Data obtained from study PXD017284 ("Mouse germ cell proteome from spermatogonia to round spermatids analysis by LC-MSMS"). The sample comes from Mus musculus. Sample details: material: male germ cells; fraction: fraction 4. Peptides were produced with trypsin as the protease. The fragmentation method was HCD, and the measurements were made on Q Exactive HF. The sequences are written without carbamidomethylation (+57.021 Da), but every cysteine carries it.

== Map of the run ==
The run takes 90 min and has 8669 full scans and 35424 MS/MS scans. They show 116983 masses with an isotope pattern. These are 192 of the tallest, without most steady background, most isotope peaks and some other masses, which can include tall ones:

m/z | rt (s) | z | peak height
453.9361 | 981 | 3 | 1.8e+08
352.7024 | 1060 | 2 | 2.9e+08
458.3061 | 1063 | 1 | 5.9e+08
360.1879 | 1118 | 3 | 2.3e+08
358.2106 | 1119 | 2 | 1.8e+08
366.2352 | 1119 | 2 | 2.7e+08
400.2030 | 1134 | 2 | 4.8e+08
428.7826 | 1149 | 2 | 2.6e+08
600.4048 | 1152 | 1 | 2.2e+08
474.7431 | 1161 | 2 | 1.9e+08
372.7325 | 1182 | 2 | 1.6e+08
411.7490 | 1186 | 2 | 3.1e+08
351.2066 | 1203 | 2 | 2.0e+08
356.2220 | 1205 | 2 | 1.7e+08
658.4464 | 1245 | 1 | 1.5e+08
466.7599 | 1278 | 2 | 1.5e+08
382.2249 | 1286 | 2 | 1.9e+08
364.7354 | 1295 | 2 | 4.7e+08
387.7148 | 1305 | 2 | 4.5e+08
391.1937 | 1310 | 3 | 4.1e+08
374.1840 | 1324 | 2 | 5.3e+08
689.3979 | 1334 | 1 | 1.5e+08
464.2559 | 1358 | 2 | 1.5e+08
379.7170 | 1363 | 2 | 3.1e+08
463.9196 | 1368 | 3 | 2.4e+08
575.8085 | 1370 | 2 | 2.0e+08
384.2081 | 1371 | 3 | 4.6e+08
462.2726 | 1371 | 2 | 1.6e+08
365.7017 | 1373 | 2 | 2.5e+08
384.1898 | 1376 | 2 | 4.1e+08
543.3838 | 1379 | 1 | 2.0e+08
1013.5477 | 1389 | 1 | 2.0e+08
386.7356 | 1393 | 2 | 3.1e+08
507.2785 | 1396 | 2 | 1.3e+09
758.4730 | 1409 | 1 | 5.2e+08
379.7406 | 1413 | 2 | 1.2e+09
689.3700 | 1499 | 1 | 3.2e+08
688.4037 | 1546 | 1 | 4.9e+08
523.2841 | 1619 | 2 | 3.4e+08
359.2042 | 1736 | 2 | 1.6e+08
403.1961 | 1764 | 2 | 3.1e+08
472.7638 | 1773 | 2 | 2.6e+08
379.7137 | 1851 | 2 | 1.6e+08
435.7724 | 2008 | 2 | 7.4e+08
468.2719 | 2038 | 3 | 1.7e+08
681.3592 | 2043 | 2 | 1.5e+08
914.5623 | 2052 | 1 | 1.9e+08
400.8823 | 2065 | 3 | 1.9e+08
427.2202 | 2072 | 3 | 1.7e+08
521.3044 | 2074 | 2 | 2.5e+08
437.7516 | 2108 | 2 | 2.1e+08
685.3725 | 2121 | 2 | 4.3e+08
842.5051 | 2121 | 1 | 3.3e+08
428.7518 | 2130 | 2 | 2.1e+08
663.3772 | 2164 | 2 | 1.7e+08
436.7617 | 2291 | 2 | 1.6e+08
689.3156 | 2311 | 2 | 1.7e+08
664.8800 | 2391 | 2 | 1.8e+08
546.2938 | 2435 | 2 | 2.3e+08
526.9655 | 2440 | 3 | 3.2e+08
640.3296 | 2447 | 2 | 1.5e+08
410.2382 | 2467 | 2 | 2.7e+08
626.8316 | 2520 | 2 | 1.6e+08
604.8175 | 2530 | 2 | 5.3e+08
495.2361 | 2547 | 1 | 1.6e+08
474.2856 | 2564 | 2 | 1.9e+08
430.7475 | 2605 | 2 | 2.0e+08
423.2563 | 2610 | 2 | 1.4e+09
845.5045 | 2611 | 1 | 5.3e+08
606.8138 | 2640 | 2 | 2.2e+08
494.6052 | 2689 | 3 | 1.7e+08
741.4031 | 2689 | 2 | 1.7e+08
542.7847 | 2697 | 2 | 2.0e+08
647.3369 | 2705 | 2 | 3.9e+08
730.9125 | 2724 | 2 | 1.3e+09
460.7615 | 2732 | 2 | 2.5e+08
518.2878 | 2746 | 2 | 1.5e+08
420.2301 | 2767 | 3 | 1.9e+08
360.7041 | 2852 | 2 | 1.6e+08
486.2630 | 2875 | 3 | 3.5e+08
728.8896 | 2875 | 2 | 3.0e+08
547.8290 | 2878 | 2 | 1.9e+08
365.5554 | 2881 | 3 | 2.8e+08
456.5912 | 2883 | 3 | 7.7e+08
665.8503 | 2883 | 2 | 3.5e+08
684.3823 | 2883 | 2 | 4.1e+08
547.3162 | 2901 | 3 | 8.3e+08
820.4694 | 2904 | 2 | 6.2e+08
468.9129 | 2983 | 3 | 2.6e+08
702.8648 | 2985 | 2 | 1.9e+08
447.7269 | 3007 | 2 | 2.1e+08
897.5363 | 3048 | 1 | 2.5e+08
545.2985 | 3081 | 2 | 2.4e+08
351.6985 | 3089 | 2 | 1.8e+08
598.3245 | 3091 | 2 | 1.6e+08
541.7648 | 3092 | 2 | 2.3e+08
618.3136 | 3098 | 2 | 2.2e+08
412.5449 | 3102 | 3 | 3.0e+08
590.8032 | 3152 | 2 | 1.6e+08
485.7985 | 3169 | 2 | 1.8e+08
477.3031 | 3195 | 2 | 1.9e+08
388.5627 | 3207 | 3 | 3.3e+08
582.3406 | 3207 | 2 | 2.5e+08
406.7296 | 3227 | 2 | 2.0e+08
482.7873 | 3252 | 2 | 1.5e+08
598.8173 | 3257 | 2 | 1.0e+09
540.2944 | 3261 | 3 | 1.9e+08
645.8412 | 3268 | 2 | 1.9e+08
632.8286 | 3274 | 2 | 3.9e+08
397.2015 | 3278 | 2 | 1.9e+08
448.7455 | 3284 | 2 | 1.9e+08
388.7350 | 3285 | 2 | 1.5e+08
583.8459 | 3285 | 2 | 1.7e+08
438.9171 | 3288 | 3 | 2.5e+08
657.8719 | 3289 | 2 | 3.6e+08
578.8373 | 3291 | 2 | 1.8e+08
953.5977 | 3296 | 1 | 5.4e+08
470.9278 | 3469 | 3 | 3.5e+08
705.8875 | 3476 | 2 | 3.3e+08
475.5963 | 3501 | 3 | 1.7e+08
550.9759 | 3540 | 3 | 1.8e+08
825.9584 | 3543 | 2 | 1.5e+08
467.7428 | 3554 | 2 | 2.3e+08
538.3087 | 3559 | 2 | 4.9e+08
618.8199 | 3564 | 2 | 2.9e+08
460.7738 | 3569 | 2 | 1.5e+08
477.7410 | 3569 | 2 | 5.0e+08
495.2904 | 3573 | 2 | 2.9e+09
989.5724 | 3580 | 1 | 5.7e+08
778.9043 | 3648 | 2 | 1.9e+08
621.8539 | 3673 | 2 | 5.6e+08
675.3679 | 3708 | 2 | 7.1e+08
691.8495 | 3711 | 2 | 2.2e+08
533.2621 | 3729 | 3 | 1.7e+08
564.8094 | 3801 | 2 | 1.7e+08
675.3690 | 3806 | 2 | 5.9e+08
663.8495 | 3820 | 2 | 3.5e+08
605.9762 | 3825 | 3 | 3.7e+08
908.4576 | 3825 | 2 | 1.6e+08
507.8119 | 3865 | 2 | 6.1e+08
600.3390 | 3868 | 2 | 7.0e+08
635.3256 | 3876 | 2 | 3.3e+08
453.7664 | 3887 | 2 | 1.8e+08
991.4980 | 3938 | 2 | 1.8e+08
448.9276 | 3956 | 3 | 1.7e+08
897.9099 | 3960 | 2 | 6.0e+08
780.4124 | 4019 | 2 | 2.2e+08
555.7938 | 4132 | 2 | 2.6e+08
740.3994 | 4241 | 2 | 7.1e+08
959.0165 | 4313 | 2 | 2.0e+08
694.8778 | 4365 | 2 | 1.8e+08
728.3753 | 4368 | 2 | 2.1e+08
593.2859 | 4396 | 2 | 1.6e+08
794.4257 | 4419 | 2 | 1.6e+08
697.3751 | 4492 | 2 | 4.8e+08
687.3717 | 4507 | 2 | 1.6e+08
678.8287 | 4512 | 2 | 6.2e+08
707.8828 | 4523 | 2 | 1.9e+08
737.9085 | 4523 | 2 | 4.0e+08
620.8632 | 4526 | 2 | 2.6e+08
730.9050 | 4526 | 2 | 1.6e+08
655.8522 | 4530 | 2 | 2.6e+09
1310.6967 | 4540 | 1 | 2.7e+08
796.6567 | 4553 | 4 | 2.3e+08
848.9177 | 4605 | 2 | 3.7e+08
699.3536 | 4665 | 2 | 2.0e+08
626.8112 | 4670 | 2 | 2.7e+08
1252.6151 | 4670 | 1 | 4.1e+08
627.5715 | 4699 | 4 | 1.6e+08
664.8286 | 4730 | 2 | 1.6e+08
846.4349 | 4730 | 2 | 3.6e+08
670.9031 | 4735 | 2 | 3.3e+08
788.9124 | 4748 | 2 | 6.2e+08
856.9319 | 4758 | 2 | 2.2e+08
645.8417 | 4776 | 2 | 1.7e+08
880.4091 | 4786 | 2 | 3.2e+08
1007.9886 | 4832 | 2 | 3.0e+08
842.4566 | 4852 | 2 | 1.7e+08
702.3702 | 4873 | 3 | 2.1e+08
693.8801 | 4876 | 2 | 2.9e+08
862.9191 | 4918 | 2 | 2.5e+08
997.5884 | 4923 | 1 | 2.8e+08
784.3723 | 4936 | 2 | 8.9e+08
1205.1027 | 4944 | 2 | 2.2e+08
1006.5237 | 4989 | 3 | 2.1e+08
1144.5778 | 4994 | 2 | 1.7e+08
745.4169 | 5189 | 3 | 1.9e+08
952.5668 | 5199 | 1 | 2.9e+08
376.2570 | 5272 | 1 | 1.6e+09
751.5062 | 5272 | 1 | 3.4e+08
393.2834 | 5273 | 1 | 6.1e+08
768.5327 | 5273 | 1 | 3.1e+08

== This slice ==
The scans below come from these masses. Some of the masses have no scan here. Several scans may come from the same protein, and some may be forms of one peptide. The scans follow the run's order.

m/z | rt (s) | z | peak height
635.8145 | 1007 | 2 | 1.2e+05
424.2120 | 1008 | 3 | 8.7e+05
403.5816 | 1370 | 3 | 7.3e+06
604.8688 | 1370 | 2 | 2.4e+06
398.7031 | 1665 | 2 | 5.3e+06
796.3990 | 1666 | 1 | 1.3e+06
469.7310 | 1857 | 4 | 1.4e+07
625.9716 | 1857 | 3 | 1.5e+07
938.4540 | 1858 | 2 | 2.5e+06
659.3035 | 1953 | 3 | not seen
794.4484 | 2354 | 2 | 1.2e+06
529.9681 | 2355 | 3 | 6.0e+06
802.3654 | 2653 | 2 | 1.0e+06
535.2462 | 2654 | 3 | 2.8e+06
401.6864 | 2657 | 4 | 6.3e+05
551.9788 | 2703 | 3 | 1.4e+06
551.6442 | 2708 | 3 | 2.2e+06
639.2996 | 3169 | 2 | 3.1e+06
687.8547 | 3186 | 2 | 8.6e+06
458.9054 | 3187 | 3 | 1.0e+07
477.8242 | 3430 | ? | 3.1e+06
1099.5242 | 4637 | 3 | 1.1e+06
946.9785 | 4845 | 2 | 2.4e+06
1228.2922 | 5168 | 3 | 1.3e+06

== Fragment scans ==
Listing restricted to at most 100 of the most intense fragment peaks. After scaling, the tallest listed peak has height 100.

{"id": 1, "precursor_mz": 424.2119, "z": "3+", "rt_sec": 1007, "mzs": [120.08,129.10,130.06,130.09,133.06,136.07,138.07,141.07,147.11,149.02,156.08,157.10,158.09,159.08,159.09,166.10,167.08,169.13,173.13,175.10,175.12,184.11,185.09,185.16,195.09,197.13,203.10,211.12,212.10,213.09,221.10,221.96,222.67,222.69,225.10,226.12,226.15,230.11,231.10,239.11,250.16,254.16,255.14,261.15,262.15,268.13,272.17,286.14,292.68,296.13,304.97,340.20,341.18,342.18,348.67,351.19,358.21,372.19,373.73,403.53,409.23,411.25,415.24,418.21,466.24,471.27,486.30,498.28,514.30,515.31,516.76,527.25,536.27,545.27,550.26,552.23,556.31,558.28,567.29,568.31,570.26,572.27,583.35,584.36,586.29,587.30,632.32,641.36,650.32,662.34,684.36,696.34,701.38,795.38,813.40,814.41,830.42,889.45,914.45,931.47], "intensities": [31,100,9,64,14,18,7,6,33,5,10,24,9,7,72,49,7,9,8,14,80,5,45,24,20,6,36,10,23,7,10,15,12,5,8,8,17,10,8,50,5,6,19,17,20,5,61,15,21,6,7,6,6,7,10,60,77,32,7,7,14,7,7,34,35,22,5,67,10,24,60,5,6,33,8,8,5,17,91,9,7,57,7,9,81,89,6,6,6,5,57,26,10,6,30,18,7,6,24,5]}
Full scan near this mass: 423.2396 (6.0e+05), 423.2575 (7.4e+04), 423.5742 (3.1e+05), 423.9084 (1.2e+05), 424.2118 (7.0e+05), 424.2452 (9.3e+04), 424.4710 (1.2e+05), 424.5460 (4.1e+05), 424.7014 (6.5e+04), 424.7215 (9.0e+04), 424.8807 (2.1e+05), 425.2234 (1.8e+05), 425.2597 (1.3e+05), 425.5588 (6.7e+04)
Ranked matches: {"HTTTEWSRPR": 0.99}
From: WD repeat and HMG-box DNA-binding protein 1 (Wdhd1, P59328)
Ions assigned: 567.29 y9++ | 175.12 y1 | 159.09 imm W | 498.28 y4-NH3 | 272.17 y2 | 351.19 y5++ | 516.76 y8++ | 684.36 y5-NH3 | 239.11 b2 | 466.24 y7++ | 418.21 p-H2O+++ | 813.40 y6-NH3 | 515.31 y4 | 914.45 y7-NH3 | 212.10 b4-H2O++ | 255.14 y2-NH3 | 558.28 y9-H2O++ | 211.12 a2 | 221.10 b2-H2O | 701.38 y5 | 158.09 y1-NH3 | 830.42 y6 | 342.18 y5-H2O++ | 411.25 y3-NH3 | 254.16 y2-H2O | 931.47 y7

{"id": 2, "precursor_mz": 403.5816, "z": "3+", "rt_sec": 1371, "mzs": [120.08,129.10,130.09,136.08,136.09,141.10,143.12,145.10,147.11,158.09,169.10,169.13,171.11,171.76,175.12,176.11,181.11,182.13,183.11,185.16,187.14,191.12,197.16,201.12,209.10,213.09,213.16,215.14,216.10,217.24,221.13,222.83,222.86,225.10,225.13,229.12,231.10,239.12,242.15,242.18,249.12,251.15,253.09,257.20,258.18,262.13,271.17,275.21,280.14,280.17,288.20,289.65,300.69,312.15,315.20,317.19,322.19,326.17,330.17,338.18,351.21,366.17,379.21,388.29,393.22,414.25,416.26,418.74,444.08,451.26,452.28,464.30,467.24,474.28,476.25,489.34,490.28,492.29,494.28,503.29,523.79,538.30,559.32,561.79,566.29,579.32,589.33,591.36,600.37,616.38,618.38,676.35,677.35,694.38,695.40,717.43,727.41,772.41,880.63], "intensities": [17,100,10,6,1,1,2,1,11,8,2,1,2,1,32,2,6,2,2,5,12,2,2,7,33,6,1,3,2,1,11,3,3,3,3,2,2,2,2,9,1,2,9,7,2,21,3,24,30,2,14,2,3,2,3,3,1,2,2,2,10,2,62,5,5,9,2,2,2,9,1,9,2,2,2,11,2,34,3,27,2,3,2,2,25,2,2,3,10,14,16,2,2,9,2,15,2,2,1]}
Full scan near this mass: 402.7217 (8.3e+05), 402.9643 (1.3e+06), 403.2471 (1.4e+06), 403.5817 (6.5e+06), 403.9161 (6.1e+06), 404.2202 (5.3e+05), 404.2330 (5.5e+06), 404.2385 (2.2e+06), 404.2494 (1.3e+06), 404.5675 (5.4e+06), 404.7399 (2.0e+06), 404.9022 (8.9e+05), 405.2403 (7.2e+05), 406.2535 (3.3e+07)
Ranked matches: {"HAAVLVETIKK": 0.99}
From: CLIP-associating protein 2 (Clasp2, Q8BRT1)
Ions assigned: 129.10 y1-H2O | 379.21 b4 | 492.29 b5 | 209.10 b2 | 280.14 b3 | 275.21 y2 | 262.13 b3-H2O | 618.38 y5 | 147.11 y1 | 489.34 y4 | 130.09 y1-NH3 | 600.37 y5-H2O | 351.21 a4 | 464.30 a5 | 257.20 y2-H2O | 181.11 a2 | 388.29 y3 | 300.69 y5-H2O++ | 591.36 b6 | 330.17 internal VET | 312.15 internal VET-H2O | 474.28 b5-H2O | 258.18 y2-NH3 | 242.15 internal AAV

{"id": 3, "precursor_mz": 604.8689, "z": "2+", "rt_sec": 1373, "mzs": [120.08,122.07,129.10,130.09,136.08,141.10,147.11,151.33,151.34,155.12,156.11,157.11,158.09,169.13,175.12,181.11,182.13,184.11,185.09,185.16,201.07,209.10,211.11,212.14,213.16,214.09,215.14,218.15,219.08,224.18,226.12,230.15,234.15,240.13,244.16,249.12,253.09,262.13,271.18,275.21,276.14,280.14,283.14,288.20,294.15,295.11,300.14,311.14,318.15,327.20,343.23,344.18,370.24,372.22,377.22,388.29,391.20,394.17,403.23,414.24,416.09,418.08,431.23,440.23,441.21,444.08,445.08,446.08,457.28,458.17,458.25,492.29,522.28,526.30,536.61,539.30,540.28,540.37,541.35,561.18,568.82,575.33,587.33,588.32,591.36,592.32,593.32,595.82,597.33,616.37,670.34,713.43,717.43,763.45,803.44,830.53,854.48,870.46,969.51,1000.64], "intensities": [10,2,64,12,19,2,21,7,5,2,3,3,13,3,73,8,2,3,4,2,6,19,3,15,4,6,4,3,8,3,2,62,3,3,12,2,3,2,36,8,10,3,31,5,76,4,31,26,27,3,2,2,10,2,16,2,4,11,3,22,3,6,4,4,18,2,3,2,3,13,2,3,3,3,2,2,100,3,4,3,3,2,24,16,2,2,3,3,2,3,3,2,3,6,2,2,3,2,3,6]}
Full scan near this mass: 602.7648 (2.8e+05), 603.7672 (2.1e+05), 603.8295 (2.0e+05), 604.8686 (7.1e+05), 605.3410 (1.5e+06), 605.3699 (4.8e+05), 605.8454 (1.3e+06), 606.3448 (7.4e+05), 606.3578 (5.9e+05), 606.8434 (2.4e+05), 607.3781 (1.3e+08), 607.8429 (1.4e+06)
The same neutral mass as scan 2, at another charge and at about the same time. Recurring here: scan 2's b2, b3, b5, b6, y1, y2 and y3.
Ranked matches: {"HAAVLVETIKK": 0.90}
From: CLIP-associating protein 2 (Clasp2, Q8BRT1)
Ions assigned: 129.10 y1-H2O | 147.11 y1 | 209.10 b2 | 130.09 y1-NH3 | 275.21 y2 | 181.11 a2 | 1000.64 y9 | 280.14 b3 | 492.29 b5 | 262.13 b3-H2O | 388.29 y3 | 803.44 b8-H2O | 591.36 b6 | 830.53 y7

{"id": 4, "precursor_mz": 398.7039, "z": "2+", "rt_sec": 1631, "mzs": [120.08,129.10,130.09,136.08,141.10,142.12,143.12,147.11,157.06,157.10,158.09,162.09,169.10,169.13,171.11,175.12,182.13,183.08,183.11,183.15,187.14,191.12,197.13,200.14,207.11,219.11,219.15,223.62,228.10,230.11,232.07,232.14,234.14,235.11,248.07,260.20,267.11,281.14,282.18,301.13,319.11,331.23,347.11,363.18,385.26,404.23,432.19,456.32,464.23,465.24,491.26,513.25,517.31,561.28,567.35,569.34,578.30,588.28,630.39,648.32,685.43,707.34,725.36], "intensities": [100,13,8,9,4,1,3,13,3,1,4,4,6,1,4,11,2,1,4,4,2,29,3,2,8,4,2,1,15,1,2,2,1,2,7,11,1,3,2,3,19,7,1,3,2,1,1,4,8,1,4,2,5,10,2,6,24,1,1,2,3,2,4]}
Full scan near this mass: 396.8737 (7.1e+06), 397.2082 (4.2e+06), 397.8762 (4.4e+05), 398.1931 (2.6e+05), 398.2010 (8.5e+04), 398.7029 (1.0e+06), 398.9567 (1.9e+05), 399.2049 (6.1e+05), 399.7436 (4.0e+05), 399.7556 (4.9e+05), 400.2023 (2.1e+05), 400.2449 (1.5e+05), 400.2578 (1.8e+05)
Ranked matches: {"AFSCALK": 0.99}
From: WD repeat and HMG-box DNA-binding protein 1 (Wdhd1, P59328)
Ions assigned: 120.08 imm F | 191.12 a2 | 578.30 y5 | 319.11 internal SCA | 129.10 y1-H2O | 147.11 y1 | 260.20 y2 | 130.09 y1-NH3 | 207.11 internal FS-CO | 331.23 y3 | 248.07 internal SC | 491.26 y4 | 725.36 y6 | 219.11 b2 | 363.18 y6++ | 232.07 internal CA | 235.11 internal FS | 432.19 internal SCAL

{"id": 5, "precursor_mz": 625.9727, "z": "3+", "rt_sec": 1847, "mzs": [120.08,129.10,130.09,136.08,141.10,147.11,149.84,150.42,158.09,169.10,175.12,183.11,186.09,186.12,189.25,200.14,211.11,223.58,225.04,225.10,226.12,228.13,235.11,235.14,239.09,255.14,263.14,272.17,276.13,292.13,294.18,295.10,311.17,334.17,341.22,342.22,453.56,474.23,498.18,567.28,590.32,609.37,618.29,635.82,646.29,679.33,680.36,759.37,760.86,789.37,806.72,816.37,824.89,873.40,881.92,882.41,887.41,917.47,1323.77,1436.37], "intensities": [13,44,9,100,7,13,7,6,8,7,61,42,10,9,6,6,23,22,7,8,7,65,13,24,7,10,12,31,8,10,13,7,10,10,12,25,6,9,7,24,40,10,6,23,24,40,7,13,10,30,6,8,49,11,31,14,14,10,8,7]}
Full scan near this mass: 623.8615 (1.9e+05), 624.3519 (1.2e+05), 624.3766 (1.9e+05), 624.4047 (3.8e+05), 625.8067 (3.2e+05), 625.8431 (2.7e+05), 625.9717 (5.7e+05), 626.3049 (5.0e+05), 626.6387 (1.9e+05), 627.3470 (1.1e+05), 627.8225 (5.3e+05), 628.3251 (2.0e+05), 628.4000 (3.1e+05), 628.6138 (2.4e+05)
Relative to scan 1, this peptide measures about 605.28 Da heavier. The peaks in common include that scan's y1, y2 and y9++.
Ranked matches: {"LNAGYSHTTTEWSRPR": 0.99}
From: WD repeat and HMG-box DNA-binding protein 1 (Wdhd1, P59328)
Ions assigned: 136.08 imm Y | 228.13 b2 | 175.12 y1 | 824.89 y14++ | 679.33 y11++ | 272.17 y2 | 881.92 y15++ | 789.37 y13++ | 567.28 y9++ | 635.82 y10++ | 211.11 b2-NH3 | 873.40 y15-NH3++ | 186.09 internal NA | 292.13 internal AGY | 760.86 y12++ | 255.14 y2-NH3 | 158.09 y1-NH3 | 225.10 internal SH | 816.37 y14-NH3++ | 200.14 a2

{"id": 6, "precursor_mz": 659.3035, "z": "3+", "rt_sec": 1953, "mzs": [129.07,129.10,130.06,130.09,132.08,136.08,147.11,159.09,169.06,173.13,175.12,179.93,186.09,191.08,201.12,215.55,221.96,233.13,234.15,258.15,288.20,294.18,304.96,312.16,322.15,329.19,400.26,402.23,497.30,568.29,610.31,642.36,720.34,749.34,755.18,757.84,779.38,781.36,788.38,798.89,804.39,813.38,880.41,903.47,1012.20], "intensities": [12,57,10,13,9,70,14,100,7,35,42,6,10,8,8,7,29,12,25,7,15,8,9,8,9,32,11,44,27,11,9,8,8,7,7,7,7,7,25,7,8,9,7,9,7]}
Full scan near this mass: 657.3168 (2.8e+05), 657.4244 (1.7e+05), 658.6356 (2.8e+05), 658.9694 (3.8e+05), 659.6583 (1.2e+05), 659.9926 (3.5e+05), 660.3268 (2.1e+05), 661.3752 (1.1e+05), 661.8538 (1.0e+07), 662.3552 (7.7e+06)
Ranked matches: none found

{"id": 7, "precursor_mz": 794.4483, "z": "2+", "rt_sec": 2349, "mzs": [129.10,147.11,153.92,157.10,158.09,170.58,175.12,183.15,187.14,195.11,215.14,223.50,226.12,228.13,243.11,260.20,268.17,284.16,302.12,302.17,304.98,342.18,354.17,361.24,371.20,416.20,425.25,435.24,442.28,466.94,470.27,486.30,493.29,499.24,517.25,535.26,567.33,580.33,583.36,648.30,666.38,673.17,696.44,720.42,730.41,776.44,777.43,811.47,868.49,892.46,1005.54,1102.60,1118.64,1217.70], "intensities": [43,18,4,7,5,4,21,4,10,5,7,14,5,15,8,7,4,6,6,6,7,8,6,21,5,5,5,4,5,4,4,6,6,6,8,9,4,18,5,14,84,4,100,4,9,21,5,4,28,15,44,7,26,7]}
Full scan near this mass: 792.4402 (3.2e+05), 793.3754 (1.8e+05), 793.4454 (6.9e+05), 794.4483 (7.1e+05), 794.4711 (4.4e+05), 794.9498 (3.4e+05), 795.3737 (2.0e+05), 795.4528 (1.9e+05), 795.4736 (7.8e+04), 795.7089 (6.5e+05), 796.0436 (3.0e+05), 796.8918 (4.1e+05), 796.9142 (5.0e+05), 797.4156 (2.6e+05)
Ranked matches: {"KNQVLHGDPLPLTR": 0.99}
From: WD repeat and HMG-box DNA-binding protein 1 (Wdhd1, P59328)
Ions assigned: 696.44 y6 | 1005.54 y9 | 868.49 y8 | 1118.64 y10 | 175.12 y1 | 228.13 internal QV | 892.46 b8 | 187.14 internal LT-CO | 730.41 y13++ | 243.11 internal NQ | 342.18 internal NQV | 215.14 internal LT | 1217.70 y11 | 1102.60 b10 | 354.17 b3-NH3 | 486.30 y4 | 371.20 b3 | 226.12 b2-NH3 | 583.36 b5 | 442.28 a4 | 158.09 y1-NH3 | 777.43 b7 | 720.42 b6 | 470.27 b4 | 811.47 y7

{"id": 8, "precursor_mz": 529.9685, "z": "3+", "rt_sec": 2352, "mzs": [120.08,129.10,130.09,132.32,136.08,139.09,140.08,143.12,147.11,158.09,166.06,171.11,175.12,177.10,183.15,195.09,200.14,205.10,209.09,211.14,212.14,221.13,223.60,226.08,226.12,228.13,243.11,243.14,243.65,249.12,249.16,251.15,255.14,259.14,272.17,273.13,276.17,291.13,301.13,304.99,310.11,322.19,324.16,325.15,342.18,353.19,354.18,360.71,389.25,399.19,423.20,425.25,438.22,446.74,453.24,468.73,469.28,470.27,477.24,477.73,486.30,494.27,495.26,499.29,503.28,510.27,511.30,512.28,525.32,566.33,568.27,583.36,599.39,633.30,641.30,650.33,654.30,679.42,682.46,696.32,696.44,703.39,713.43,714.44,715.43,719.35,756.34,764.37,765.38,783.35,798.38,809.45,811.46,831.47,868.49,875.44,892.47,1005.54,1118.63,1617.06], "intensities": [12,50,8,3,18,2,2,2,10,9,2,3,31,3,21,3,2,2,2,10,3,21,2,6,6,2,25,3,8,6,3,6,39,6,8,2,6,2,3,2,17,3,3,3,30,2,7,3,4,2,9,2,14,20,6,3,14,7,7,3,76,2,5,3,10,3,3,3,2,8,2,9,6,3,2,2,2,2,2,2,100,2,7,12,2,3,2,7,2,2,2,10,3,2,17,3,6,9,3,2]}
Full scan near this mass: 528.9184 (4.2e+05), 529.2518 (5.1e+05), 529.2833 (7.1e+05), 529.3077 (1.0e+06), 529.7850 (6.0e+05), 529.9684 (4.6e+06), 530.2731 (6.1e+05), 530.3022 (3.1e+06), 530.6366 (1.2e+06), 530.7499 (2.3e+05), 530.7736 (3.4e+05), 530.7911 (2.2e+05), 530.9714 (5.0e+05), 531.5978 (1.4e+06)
The same neutral mass as scan 7, at another charge and at about the same time. Shared peaks include that scan's b8, y1, y4, y6, y7, y8, y9 and y10.
Ranked matches: {"KNQVLHGDPLPLTR": 0.99}
From: WD repeat and HMG-box DNA-binding protein 1 (Wdhd1, P59328)
Ions assigned: 696.44 y6 | 486.30 y4 | 175.12 y1 | 342.18 internal NQV | 243.11 internal NQ | 183.15 internal PL-CO | 446.74 b8++ | 310.11 internal HGD | 868.49 y8 | 438.22 b8-NH3++ | 469.28 y4-NH3 | 503.28 y9++ | 211.14 internal PL | 423.20 internal LHGD | 158.09 y1-NH3 | 583.36 b5 | 1005.54 y9 | 566.33 b5-NH3 | 243.65 y4++ | 470.27 b4 | 354.18 b3-NH3 | 453.24 b4-NH3 | 251.15 internal LH | 892.47 b8 | 599.39 y5 | 276.17 y2 | 259.14 y2-NH3 | 226.12 b2-NH3 | 495.26 b9++ | 389.25 y3 | 811.46 y7 | 360.71 b6++ | 177.10 b3-H2O++ | 875.44 b8-NH3 | 1118.63 y10 | 195.09 internal HG | 243.14 b2 | 494.27 y9-H2O++ | 200.14 internal QV-CO | 679.42 y6-NH3 | 228.13 internal QV | 703.39 b6-NH3 | 353.19 b3-H2O

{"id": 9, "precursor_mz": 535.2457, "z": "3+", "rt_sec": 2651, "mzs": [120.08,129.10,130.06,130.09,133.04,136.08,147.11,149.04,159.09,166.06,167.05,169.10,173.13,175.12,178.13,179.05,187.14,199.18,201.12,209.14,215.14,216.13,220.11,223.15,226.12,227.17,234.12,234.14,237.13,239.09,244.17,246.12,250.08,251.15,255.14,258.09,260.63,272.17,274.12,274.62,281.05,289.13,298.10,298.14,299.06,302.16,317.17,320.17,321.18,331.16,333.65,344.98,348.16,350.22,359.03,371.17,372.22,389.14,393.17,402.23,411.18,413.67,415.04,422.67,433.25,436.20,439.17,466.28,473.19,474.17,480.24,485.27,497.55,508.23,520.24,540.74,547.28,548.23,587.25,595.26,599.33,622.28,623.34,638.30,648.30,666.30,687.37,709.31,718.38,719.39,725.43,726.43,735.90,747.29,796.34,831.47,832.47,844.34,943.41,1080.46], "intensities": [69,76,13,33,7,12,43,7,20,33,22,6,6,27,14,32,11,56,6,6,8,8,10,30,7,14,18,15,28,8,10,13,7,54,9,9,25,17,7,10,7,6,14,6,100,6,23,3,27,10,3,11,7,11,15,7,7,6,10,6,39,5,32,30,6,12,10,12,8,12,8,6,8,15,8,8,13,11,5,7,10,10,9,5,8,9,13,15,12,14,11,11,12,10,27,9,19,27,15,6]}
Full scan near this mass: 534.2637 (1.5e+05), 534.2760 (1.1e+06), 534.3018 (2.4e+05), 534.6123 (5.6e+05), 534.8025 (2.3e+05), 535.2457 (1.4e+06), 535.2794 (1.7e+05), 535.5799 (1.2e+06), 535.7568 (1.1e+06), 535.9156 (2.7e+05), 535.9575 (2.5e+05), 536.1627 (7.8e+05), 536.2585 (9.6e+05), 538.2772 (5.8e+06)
Ranked matches: {"LHCLHFSSWDSSK": 0.99}
From: WD repeat and HMG-box DNA-binding protein 1 (Wdhd1, P59328)
Ions assigned: 129.10 y1-H2O | 120.08 imm F | 251.15 b2 | 147.11 y1 | 411.18 b3 | 130.09 y1-NH3 | 223.15 a2 | 796.34 y7 | 321.18 y3 | 159.09 imm W | 943.41 y8 | 709.31 y6 | 234.14 y2 | 436.20 y4 | 331.16 b5++ | 393.17 b3-H2O | 622.28 y5 | 540.74 y9++ | 216.13 y2-H2O | 497.55 y12+++ | 133.04 imm C(cam) | 1080.46 y9 | 389.14 internal SWD

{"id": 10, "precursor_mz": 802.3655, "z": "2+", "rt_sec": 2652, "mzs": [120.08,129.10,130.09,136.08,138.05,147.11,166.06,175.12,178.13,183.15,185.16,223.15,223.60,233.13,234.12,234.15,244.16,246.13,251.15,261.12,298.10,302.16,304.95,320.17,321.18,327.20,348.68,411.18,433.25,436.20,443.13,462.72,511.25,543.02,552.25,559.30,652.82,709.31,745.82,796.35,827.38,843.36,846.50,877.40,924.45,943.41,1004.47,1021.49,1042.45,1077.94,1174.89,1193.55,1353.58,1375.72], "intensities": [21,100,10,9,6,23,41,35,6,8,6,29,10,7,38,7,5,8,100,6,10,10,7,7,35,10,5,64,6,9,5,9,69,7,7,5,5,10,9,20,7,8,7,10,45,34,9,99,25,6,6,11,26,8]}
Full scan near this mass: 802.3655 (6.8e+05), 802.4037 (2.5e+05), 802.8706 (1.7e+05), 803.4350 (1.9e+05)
Same neutral mass as scan 9, at another charge and at about the same time. Recurring here: that scan's b3, y1, y2, y3, y4, y6, y7 and y8.
Ranked matches: {"LHCLHFSSWDSSK": 0.99}
From: WD repeat and HMG-box DNA-binding protein 1 (Wdhd1, P59328)
Ions assigned: 129.10 y1-H2O | 251.15 b2 | 411.18 b3 | 321.18 y3 | 943.41 y8 | 223.15 a2 | 1353.58 y11 | 147.11 y1 | 120.08 imm F | 796.35 y7 | 1193.55 y10 | 130.09 y1-NH3 | 877.40 b7-H2O | 709.31 y6 | 745.82 y12++ | 436.20 y4 | 234.15 y2

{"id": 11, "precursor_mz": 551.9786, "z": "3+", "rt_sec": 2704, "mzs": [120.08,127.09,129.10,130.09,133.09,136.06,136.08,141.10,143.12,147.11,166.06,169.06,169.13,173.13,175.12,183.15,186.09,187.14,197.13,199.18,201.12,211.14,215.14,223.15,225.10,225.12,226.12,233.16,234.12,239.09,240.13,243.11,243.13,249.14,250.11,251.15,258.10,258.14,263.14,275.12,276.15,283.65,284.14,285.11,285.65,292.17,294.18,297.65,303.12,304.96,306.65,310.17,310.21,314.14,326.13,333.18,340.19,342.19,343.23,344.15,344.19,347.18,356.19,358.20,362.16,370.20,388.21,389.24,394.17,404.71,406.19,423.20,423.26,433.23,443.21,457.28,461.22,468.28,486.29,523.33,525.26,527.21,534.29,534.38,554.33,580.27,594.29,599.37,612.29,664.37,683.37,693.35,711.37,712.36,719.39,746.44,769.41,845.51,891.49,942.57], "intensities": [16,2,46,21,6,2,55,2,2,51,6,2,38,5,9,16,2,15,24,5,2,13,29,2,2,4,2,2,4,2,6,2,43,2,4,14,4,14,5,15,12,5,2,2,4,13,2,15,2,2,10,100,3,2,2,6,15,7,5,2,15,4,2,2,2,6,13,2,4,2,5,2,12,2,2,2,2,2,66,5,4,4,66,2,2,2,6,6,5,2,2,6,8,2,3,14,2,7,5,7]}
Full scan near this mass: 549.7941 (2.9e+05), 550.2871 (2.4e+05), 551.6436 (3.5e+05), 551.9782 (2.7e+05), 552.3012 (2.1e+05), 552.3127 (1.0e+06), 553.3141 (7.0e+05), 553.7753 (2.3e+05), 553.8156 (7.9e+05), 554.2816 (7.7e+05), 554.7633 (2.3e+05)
Ranked matches: {"IHHHSVPVFIPLEK selected as M+1": 0.99}
From: Centromere protein O (Cenpo, Q8K015)
Ions assigned: 486.29 y4 | 147.11 y1 | 129.10 y1-H2O | 130.09 y1-NH3 | 120.08 imm F | 344.19 internal PVF | 297.65 b5-H2O++ | 340.19 internal PLE | 251.15 b2 | 746.44 y6 | 258.14 y2-H2O | 388.21 b3 | 276.15 y2 | 423.26 y7++ | 306.65 b5++ | 711.37 b6 | 845.51 y7 | 942.57 y8 | 693.35 b6-H2O | 599.37 y5 | 594.29 b5-H2O | 370.20 b3-H2O | 612.29 b5 | 263.14 b4++ | 525.26 b4 | 347.18 b6-H2O++ | 389.24 y3 | 683.37 a6 | 457.28 internal PVFI | 468.28 y4-H2O | 356.19 b6++ | 404.71 b7++ | 362.16 internal HHS | 461.22 internal HHSV | 223.15 a2

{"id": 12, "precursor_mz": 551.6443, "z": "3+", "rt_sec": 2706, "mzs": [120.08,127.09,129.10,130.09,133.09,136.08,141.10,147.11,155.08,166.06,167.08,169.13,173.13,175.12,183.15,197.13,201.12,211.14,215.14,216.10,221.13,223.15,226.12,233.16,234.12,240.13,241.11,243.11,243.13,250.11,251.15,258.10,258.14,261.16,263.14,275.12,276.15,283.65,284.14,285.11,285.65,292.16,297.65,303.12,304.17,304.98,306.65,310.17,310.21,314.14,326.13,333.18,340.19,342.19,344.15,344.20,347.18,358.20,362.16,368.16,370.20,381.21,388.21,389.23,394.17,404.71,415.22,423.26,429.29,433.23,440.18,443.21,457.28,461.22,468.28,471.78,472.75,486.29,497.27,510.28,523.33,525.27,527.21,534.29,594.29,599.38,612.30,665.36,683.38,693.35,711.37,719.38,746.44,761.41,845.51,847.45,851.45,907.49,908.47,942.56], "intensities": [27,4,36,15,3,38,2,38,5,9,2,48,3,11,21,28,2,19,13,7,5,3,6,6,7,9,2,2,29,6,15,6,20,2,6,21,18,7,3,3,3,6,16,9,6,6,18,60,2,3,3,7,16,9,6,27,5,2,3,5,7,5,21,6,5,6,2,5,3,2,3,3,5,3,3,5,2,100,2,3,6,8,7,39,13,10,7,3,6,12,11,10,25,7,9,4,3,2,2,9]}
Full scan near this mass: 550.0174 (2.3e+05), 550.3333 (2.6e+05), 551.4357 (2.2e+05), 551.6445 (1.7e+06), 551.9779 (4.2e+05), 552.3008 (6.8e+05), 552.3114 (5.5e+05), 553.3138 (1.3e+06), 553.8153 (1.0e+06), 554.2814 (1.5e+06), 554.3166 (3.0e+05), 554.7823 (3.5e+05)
Ranked matches: {"IHHHSVPVFIPLEK": 0.99}
From: Centromere protein O (Cenpo, Q8K015)
Ions assigned: 486.29 y4 | 169.13 internal VP-CO | 147.11 y1 | 129.10 y1-H2O | 243.13 internal LE | 197.13 internal VP | 120.08 imm F | 344.20 internal PVF | 746.44 y6 | 275.12 internal HH | 388.21 b3 | 183.15 internal IP-CO | 258.14 y2-H2O | 211.14 internal IP | 276.15 y2 | 306.65 b5++ | 340.19 internal PLE | 297.65 b5-H2O++ | 130.09 y1-NH3 | 251.15 b2 | 594.29 b5-H2O | 215.14 internal LE-CO | 693.35 b6-H2O | 711.37 b6 | 599.38 y5 | 845.51 y7 | 942.56 y8 | 525.27 b4 | 612.30 b5 | 370.20 b3-H2O | 263.14 b4++ | 404.71 b7++ | 233.16 internal FI-CO | 344.15 internal HHS-H2O | 683.38 a6 | 347.18 b6-H2O++ | 423.26 y7++ | 457.28 internal PVFI | 471.78 y8++ | 468.28 y4-H2O | 461.22 internal HHSV | 223.15 a2 | 362.16 internal HHS | 497.27 a4 | 261.16 internal FI | 907.49 b8

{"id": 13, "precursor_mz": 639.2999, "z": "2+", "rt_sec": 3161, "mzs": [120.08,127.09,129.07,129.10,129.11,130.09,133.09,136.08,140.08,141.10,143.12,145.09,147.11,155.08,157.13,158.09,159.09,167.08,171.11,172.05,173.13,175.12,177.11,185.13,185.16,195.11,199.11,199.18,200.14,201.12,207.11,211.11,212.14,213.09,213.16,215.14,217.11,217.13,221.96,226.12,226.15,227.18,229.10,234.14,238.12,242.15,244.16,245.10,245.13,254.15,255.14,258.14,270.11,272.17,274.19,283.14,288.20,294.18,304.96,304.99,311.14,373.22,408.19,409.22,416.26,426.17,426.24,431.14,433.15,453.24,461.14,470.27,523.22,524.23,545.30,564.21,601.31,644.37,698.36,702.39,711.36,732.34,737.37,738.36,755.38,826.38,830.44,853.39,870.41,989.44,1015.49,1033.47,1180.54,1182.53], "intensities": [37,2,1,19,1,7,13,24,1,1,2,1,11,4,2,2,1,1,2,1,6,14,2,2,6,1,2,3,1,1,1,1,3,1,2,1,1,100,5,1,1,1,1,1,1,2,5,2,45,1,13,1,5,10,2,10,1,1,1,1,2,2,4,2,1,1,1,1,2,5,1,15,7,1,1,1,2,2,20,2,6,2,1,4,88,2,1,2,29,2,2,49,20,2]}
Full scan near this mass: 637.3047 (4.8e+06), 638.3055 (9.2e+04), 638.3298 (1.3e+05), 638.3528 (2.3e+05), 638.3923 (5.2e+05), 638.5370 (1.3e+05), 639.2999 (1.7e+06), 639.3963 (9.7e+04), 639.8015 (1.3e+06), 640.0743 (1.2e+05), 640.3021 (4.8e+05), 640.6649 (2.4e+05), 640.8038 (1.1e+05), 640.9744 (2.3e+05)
Ranked matches: {"PFYDGPMPTPR": 0.99}
From: WD repeat and HMG-box DNA-binding protein 1 (Wdhd1, P59328)
Ions assigned: 217.13 a2 | 755.38 y7 | 1033.47 y9 | 245.13 b2 | 120.08 imm F | 870.41 y8 | 136.08 imm Y | 698.36 y6 | 1180.54 y10 | 470.27 y4 | 175.12 y1 | 255.14 y2-NH3 | 272.17 y2 | 283.14 internal FY-CO | 523.22 b4 | 453.24 y4-NH3 | 270.11 internal DGP | 155.08 internal GP | 738.36 y7-NH3 | 408.19 b3 | 127.09 internal GP-CO | 311.14 internal FY | 171.11 internal PT-CO | 158.09 y1-NH3 | 853.39 y8-NH3 | 601.31 y5 | 199.11 internal PT | 373.22 y3 | 426.17 internal FYD | 129.11 imm R | 737.37 y7-H2O | 229.10 internal PM

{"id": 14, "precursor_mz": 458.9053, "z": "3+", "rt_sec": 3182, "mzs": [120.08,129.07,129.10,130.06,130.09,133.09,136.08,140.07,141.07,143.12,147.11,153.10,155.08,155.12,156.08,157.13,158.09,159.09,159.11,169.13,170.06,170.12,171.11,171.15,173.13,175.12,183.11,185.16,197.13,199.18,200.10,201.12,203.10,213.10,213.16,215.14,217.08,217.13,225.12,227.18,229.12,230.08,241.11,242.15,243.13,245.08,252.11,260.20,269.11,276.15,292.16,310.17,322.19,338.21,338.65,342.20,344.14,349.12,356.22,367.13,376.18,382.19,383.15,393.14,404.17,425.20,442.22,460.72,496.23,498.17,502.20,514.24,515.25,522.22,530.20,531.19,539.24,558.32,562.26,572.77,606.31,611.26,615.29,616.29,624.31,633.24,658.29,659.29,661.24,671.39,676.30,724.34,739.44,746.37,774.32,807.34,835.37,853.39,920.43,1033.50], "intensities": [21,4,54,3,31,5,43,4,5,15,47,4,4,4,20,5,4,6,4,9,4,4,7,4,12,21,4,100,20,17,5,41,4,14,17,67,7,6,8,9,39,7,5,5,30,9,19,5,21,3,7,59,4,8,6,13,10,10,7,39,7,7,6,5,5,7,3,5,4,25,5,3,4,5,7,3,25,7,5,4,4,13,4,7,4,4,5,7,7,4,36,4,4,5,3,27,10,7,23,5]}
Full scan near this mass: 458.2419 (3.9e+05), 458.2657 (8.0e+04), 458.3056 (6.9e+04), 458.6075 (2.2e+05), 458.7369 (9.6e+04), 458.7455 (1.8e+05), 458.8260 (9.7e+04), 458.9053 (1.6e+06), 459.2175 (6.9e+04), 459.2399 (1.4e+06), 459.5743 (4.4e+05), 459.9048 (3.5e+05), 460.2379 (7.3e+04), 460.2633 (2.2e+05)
Ranked matches: {"LVELLMHNDYK": 0.99}
From: Importin subunit alpha-7 (Kpna6, O35345) (or a close relative)
Ions assigned: 185.16 a2 | 310.17 y2 | 129.10 y1-H2O | 147.11 y1 | 136.08 imm Y | 367.13 internal HND | 676.30 y5 | 130.09 y1-NH3 | 807.34 y6 | 539.24 y4 | 498.17 internal MHND | 920.43 y7 | 213.16 b2 | 342.20 b3 | 338.21 internal ELL-H2O | 292.16 y2-H2O | 530.20 internal HNDY | 356.22 internal ELL | 425.20 y3 | 382.19 internal LMH | 338.65 y5++ | 383.15 internal MHN | 1033.50 y8 | 522.22 y4-NH3 | 460.72 y7++ | 393.14 internal NDY | 658.29 y5-H2O | 404.17 y6++ | 572.77 y9-H2O++ | 496.23 internal LMHN

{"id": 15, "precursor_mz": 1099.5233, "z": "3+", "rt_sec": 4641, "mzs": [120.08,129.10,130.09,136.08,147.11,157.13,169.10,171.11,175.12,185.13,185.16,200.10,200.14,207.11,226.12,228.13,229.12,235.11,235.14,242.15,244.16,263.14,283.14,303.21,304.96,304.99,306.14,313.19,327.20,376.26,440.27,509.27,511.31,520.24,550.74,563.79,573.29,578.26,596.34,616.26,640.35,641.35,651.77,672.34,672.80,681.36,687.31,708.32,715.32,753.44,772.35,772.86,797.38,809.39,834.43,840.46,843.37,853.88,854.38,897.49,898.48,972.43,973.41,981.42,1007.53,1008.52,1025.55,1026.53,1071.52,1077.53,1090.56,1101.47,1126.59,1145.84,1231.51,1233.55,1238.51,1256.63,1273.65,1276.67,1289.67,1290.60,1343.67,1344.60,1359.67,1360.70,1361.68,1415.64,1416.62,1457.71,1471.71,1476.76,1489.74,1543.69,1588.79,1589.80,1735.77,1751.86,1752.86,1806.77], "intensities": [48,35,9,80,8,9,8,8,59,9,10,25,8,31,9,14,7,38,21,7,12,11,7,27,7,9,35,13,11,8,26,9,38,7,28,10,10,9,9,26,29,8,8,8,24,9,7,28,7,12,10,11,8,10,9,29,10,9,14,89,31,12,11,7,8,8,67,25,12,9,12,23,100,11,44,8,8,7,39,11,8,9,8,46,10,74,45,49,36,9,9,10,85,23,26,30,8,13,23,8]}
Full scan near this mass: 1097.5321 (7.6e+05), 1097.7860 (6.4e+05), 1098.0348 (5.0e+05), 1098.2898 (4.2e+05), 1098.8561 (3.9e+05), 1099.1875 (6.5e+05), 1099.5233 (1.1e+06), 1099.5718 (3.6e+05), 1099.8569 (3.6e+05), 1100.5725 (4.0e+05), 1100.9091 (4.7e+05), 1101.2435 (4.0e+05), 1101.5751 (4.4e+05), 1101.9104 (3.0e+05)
Ranked matches: {"AYAANSHQEQMLAQYVESFTQGSIEAHKR selected as M+2": 0.99}
From: Dipeptidyl peptidase 3 (Dpp3, Q99KK7)
Ions assigned: 1126.59 y10 | 897.49 y8 | 1489.74 y13 | 136.08 imm Y | 1360.70 y12 | 1025.55 y9 | 175.12 y1 | 1415.64 b13 | 120.08 imm F | 1344.60 b12 | 1231.51 b11 | 1273.65 y11 | 511.31 y4 | 235.11 b2 | 306.14 b3 | 207.11 a2 | 1589.80 y14 isotope | 640.35 y5 | 840.46 y7 | 708.32 b13++ | 550.74 b10++ | 303.21 y2 | 440.27 y3 | 616.26 b11++ | 1588.79 y14 | 200.10 internal AQ | 672.80 b12++ | 1543.69 b14 | 1752.86 y15 isotope | 235.14 internal YV-CO | 854.38 b15++ isotope | 1751.86 y15 | 313.19 internal LAQ | 972.43 b9 | 753.44 y6 | 263.14 internal YV | 772.86 b14++ isotope | 772.35 b14++ | 843.37 b8 | 563.79 y10++ | 578.26 b6 | 1290.60 y22++ | 1471.71 y13-H2O | 185.13 internal LA | 853.88 b15++ | 157.13 internal LA-CO | 1008.52 y9-NH3 | 1343.67 y12-NH3 | 672.34 y12-NH3++ | 1007.53 y9-H2O | 229.12 internal VE | 1256.63 y11-NH3 | 715.32 b7

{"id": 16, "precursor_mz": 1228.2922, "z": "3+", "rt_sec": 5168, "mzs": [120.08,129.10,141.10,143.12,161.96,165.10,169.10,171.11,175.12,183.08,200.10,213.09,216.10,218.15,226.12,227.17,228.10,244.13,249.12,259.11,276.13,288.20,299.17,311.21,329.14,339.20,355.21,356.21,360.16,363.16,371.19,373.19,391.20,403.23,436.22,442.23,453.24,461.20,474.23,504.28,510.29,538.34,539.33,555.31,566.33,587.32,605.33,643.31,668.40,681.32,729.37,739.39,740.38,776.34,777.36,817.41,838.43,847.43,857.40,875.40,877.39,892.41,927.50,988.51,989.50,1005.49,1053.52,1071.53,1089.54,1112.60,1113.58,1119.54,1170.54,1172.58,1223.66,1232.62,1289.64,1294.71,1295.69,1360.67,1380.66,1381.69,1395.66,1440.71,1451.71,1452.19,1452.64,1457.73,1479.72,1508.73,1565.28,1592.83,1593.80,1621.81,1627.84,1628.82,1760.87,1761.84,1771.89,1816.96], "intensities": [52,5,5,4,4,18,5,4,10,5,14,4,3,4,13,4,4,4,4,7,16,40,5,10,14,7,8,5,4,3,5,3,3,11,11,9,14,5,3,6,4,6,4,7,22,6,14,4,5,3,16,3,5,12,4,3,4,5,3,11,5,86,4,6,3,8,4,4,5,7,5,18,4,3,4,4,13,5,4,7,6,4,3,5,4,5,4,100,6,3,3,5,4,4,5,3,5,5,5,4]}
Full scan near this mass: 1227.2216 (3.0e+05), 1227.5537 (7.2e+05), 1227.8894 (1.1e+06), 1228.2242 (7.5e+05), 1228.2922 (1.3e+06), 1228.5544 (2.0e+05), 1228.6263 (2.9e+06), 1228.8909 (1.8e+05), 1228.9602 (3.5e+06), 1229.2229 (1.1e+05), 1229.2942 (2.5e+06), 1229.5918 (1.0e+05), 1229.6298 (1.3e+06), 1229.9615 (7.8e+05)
Ranked matches: {"DKFLTPDFTSLDVLTFAGSGIPAGINIPNYDDLR": 0.99}
From: Dipeptidyl peptidase 3 (Dpp3, Q99KK7)
Ions assigned: 1457.73 y13 | 892.41 y7 | 120.08 imm F | 288.20 y2 | 566.33 internal PAGINI | 1119.54 y9 | 729.37 y13++ | 276.13 internal FAG | 605.33 b5 | 453.24 internal PAGIN | 226.12 b2-H2O | 1289.64 y11 | 403.23 y3 | 175.12 y1 | 1005.49 y8 | 339.20 internal GIPA | 1360.67 y12 | 504.28 b4 | 587.32 b5-H2O | 1479.72 b13 | 1380.66 b12 | 1440.71 y13-NH3 | 1592.83 b14 | 169.10 internal PA | 1771.89 y17 | 847.43 b15++ | 461.20 internal TPDF | 1627.84 y15 | 141.10 internal PA-CO | 244.13 b2 | 838.43 b15-H2O++ | 1232.62 y10 | 213.09 internal PD | 777.36 y6-H2O | 249.12 internal FT | 360.16 internal PDF | 143.12 internal GI-CO | 171.11 internal GI | 391.20 b3 | 817.41 b7 | 474.23 b8-NH3++ | 363.16 internal FAGS | 216.10 internal AGS | 373.19 b3-H2O | 681.32 y5

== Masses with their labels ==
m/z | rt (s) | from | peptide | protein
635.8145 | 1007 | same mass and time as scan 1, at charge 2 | HTTTEWSRPR | Wdhd1
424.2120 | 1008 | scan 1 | HTTTEWSRPR | Wdhd1
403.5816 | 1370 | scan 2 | HAAVLVETIKK | Clasp2
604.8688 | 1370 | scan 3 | HAAVLVETIKK | Clasp2
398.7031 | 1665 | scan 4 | AFSCALK | Wdhd1
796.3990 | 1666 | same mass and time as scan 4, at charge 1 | AFSCALK | Wdhd1
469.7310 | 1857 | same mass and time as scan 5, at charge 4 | LNAGYSHTTTEWSRPR | Wdhd1
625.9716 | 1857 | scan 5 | LNAGYSHTTTEWSRPR | Wdhd1
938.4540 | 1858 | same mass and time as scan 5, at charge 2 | LNAGYSHTTTEWSRPR | Wdhd1
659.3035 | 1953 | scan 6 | no label | -
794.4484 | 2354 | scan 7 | KNQVLHGDPLPLTR | Wdhd1
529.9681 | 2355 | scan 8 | KNQVLHGDPLPLTR | Wdhd1
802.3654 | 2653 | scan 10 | LHCLHFSSWDSSK | Wdhd1
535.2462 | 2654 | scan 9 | LHCLHFSSWDSSK | Wdhd1
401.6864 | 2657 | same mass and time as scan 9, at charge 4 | LHCLHFSSWDSSK | Wdhd1
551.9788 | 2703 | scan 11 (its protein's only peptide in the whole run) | IHHHSVPVFIPLEK selected as M+1 | Cenpo (rests on one peptide)
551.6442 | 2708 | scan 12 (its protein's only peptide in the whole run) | IHHHSVPVFIPLEK | Cenpo (rests on one peptide)
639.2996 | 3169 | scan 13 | PFYDGPMPTPR | Wdhd1
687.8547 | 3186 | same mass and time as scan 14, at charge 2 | LVELLMHNDYK | Kpna6 (or a close relative)
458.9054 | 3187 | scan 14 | LVELLMHNDYK | Kpna6 (or a close relative)
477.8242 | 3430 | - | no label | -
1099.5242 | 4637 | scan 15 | AYAANSHQEQMLAQYVESFTQGSIEAHKR selected as M+2 | Dpp3
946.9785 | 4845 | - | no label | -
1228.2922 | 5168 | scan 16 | DKFLTPDFTSLDVLTFAGSGIPAGINIPNYDDLR | Dpp3

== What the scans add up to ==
- Scans 1, 4, 5, 7, 8, 9, 10 and 13: 6 peptides of WD repeat and HMG-box DNA-binding protein 1 (Wdhd1, P59328). These scans cover residues 57-63, 412-422, 504-516, 603-616 and 833-848 of its 1117 residues.
- Scans 15 and 16: 2 peptides of Dipeptidyl peptidase 3 (Dpp3, Q99KK7). These scans cover residues 267-295 and 366-399 of its 738 residues.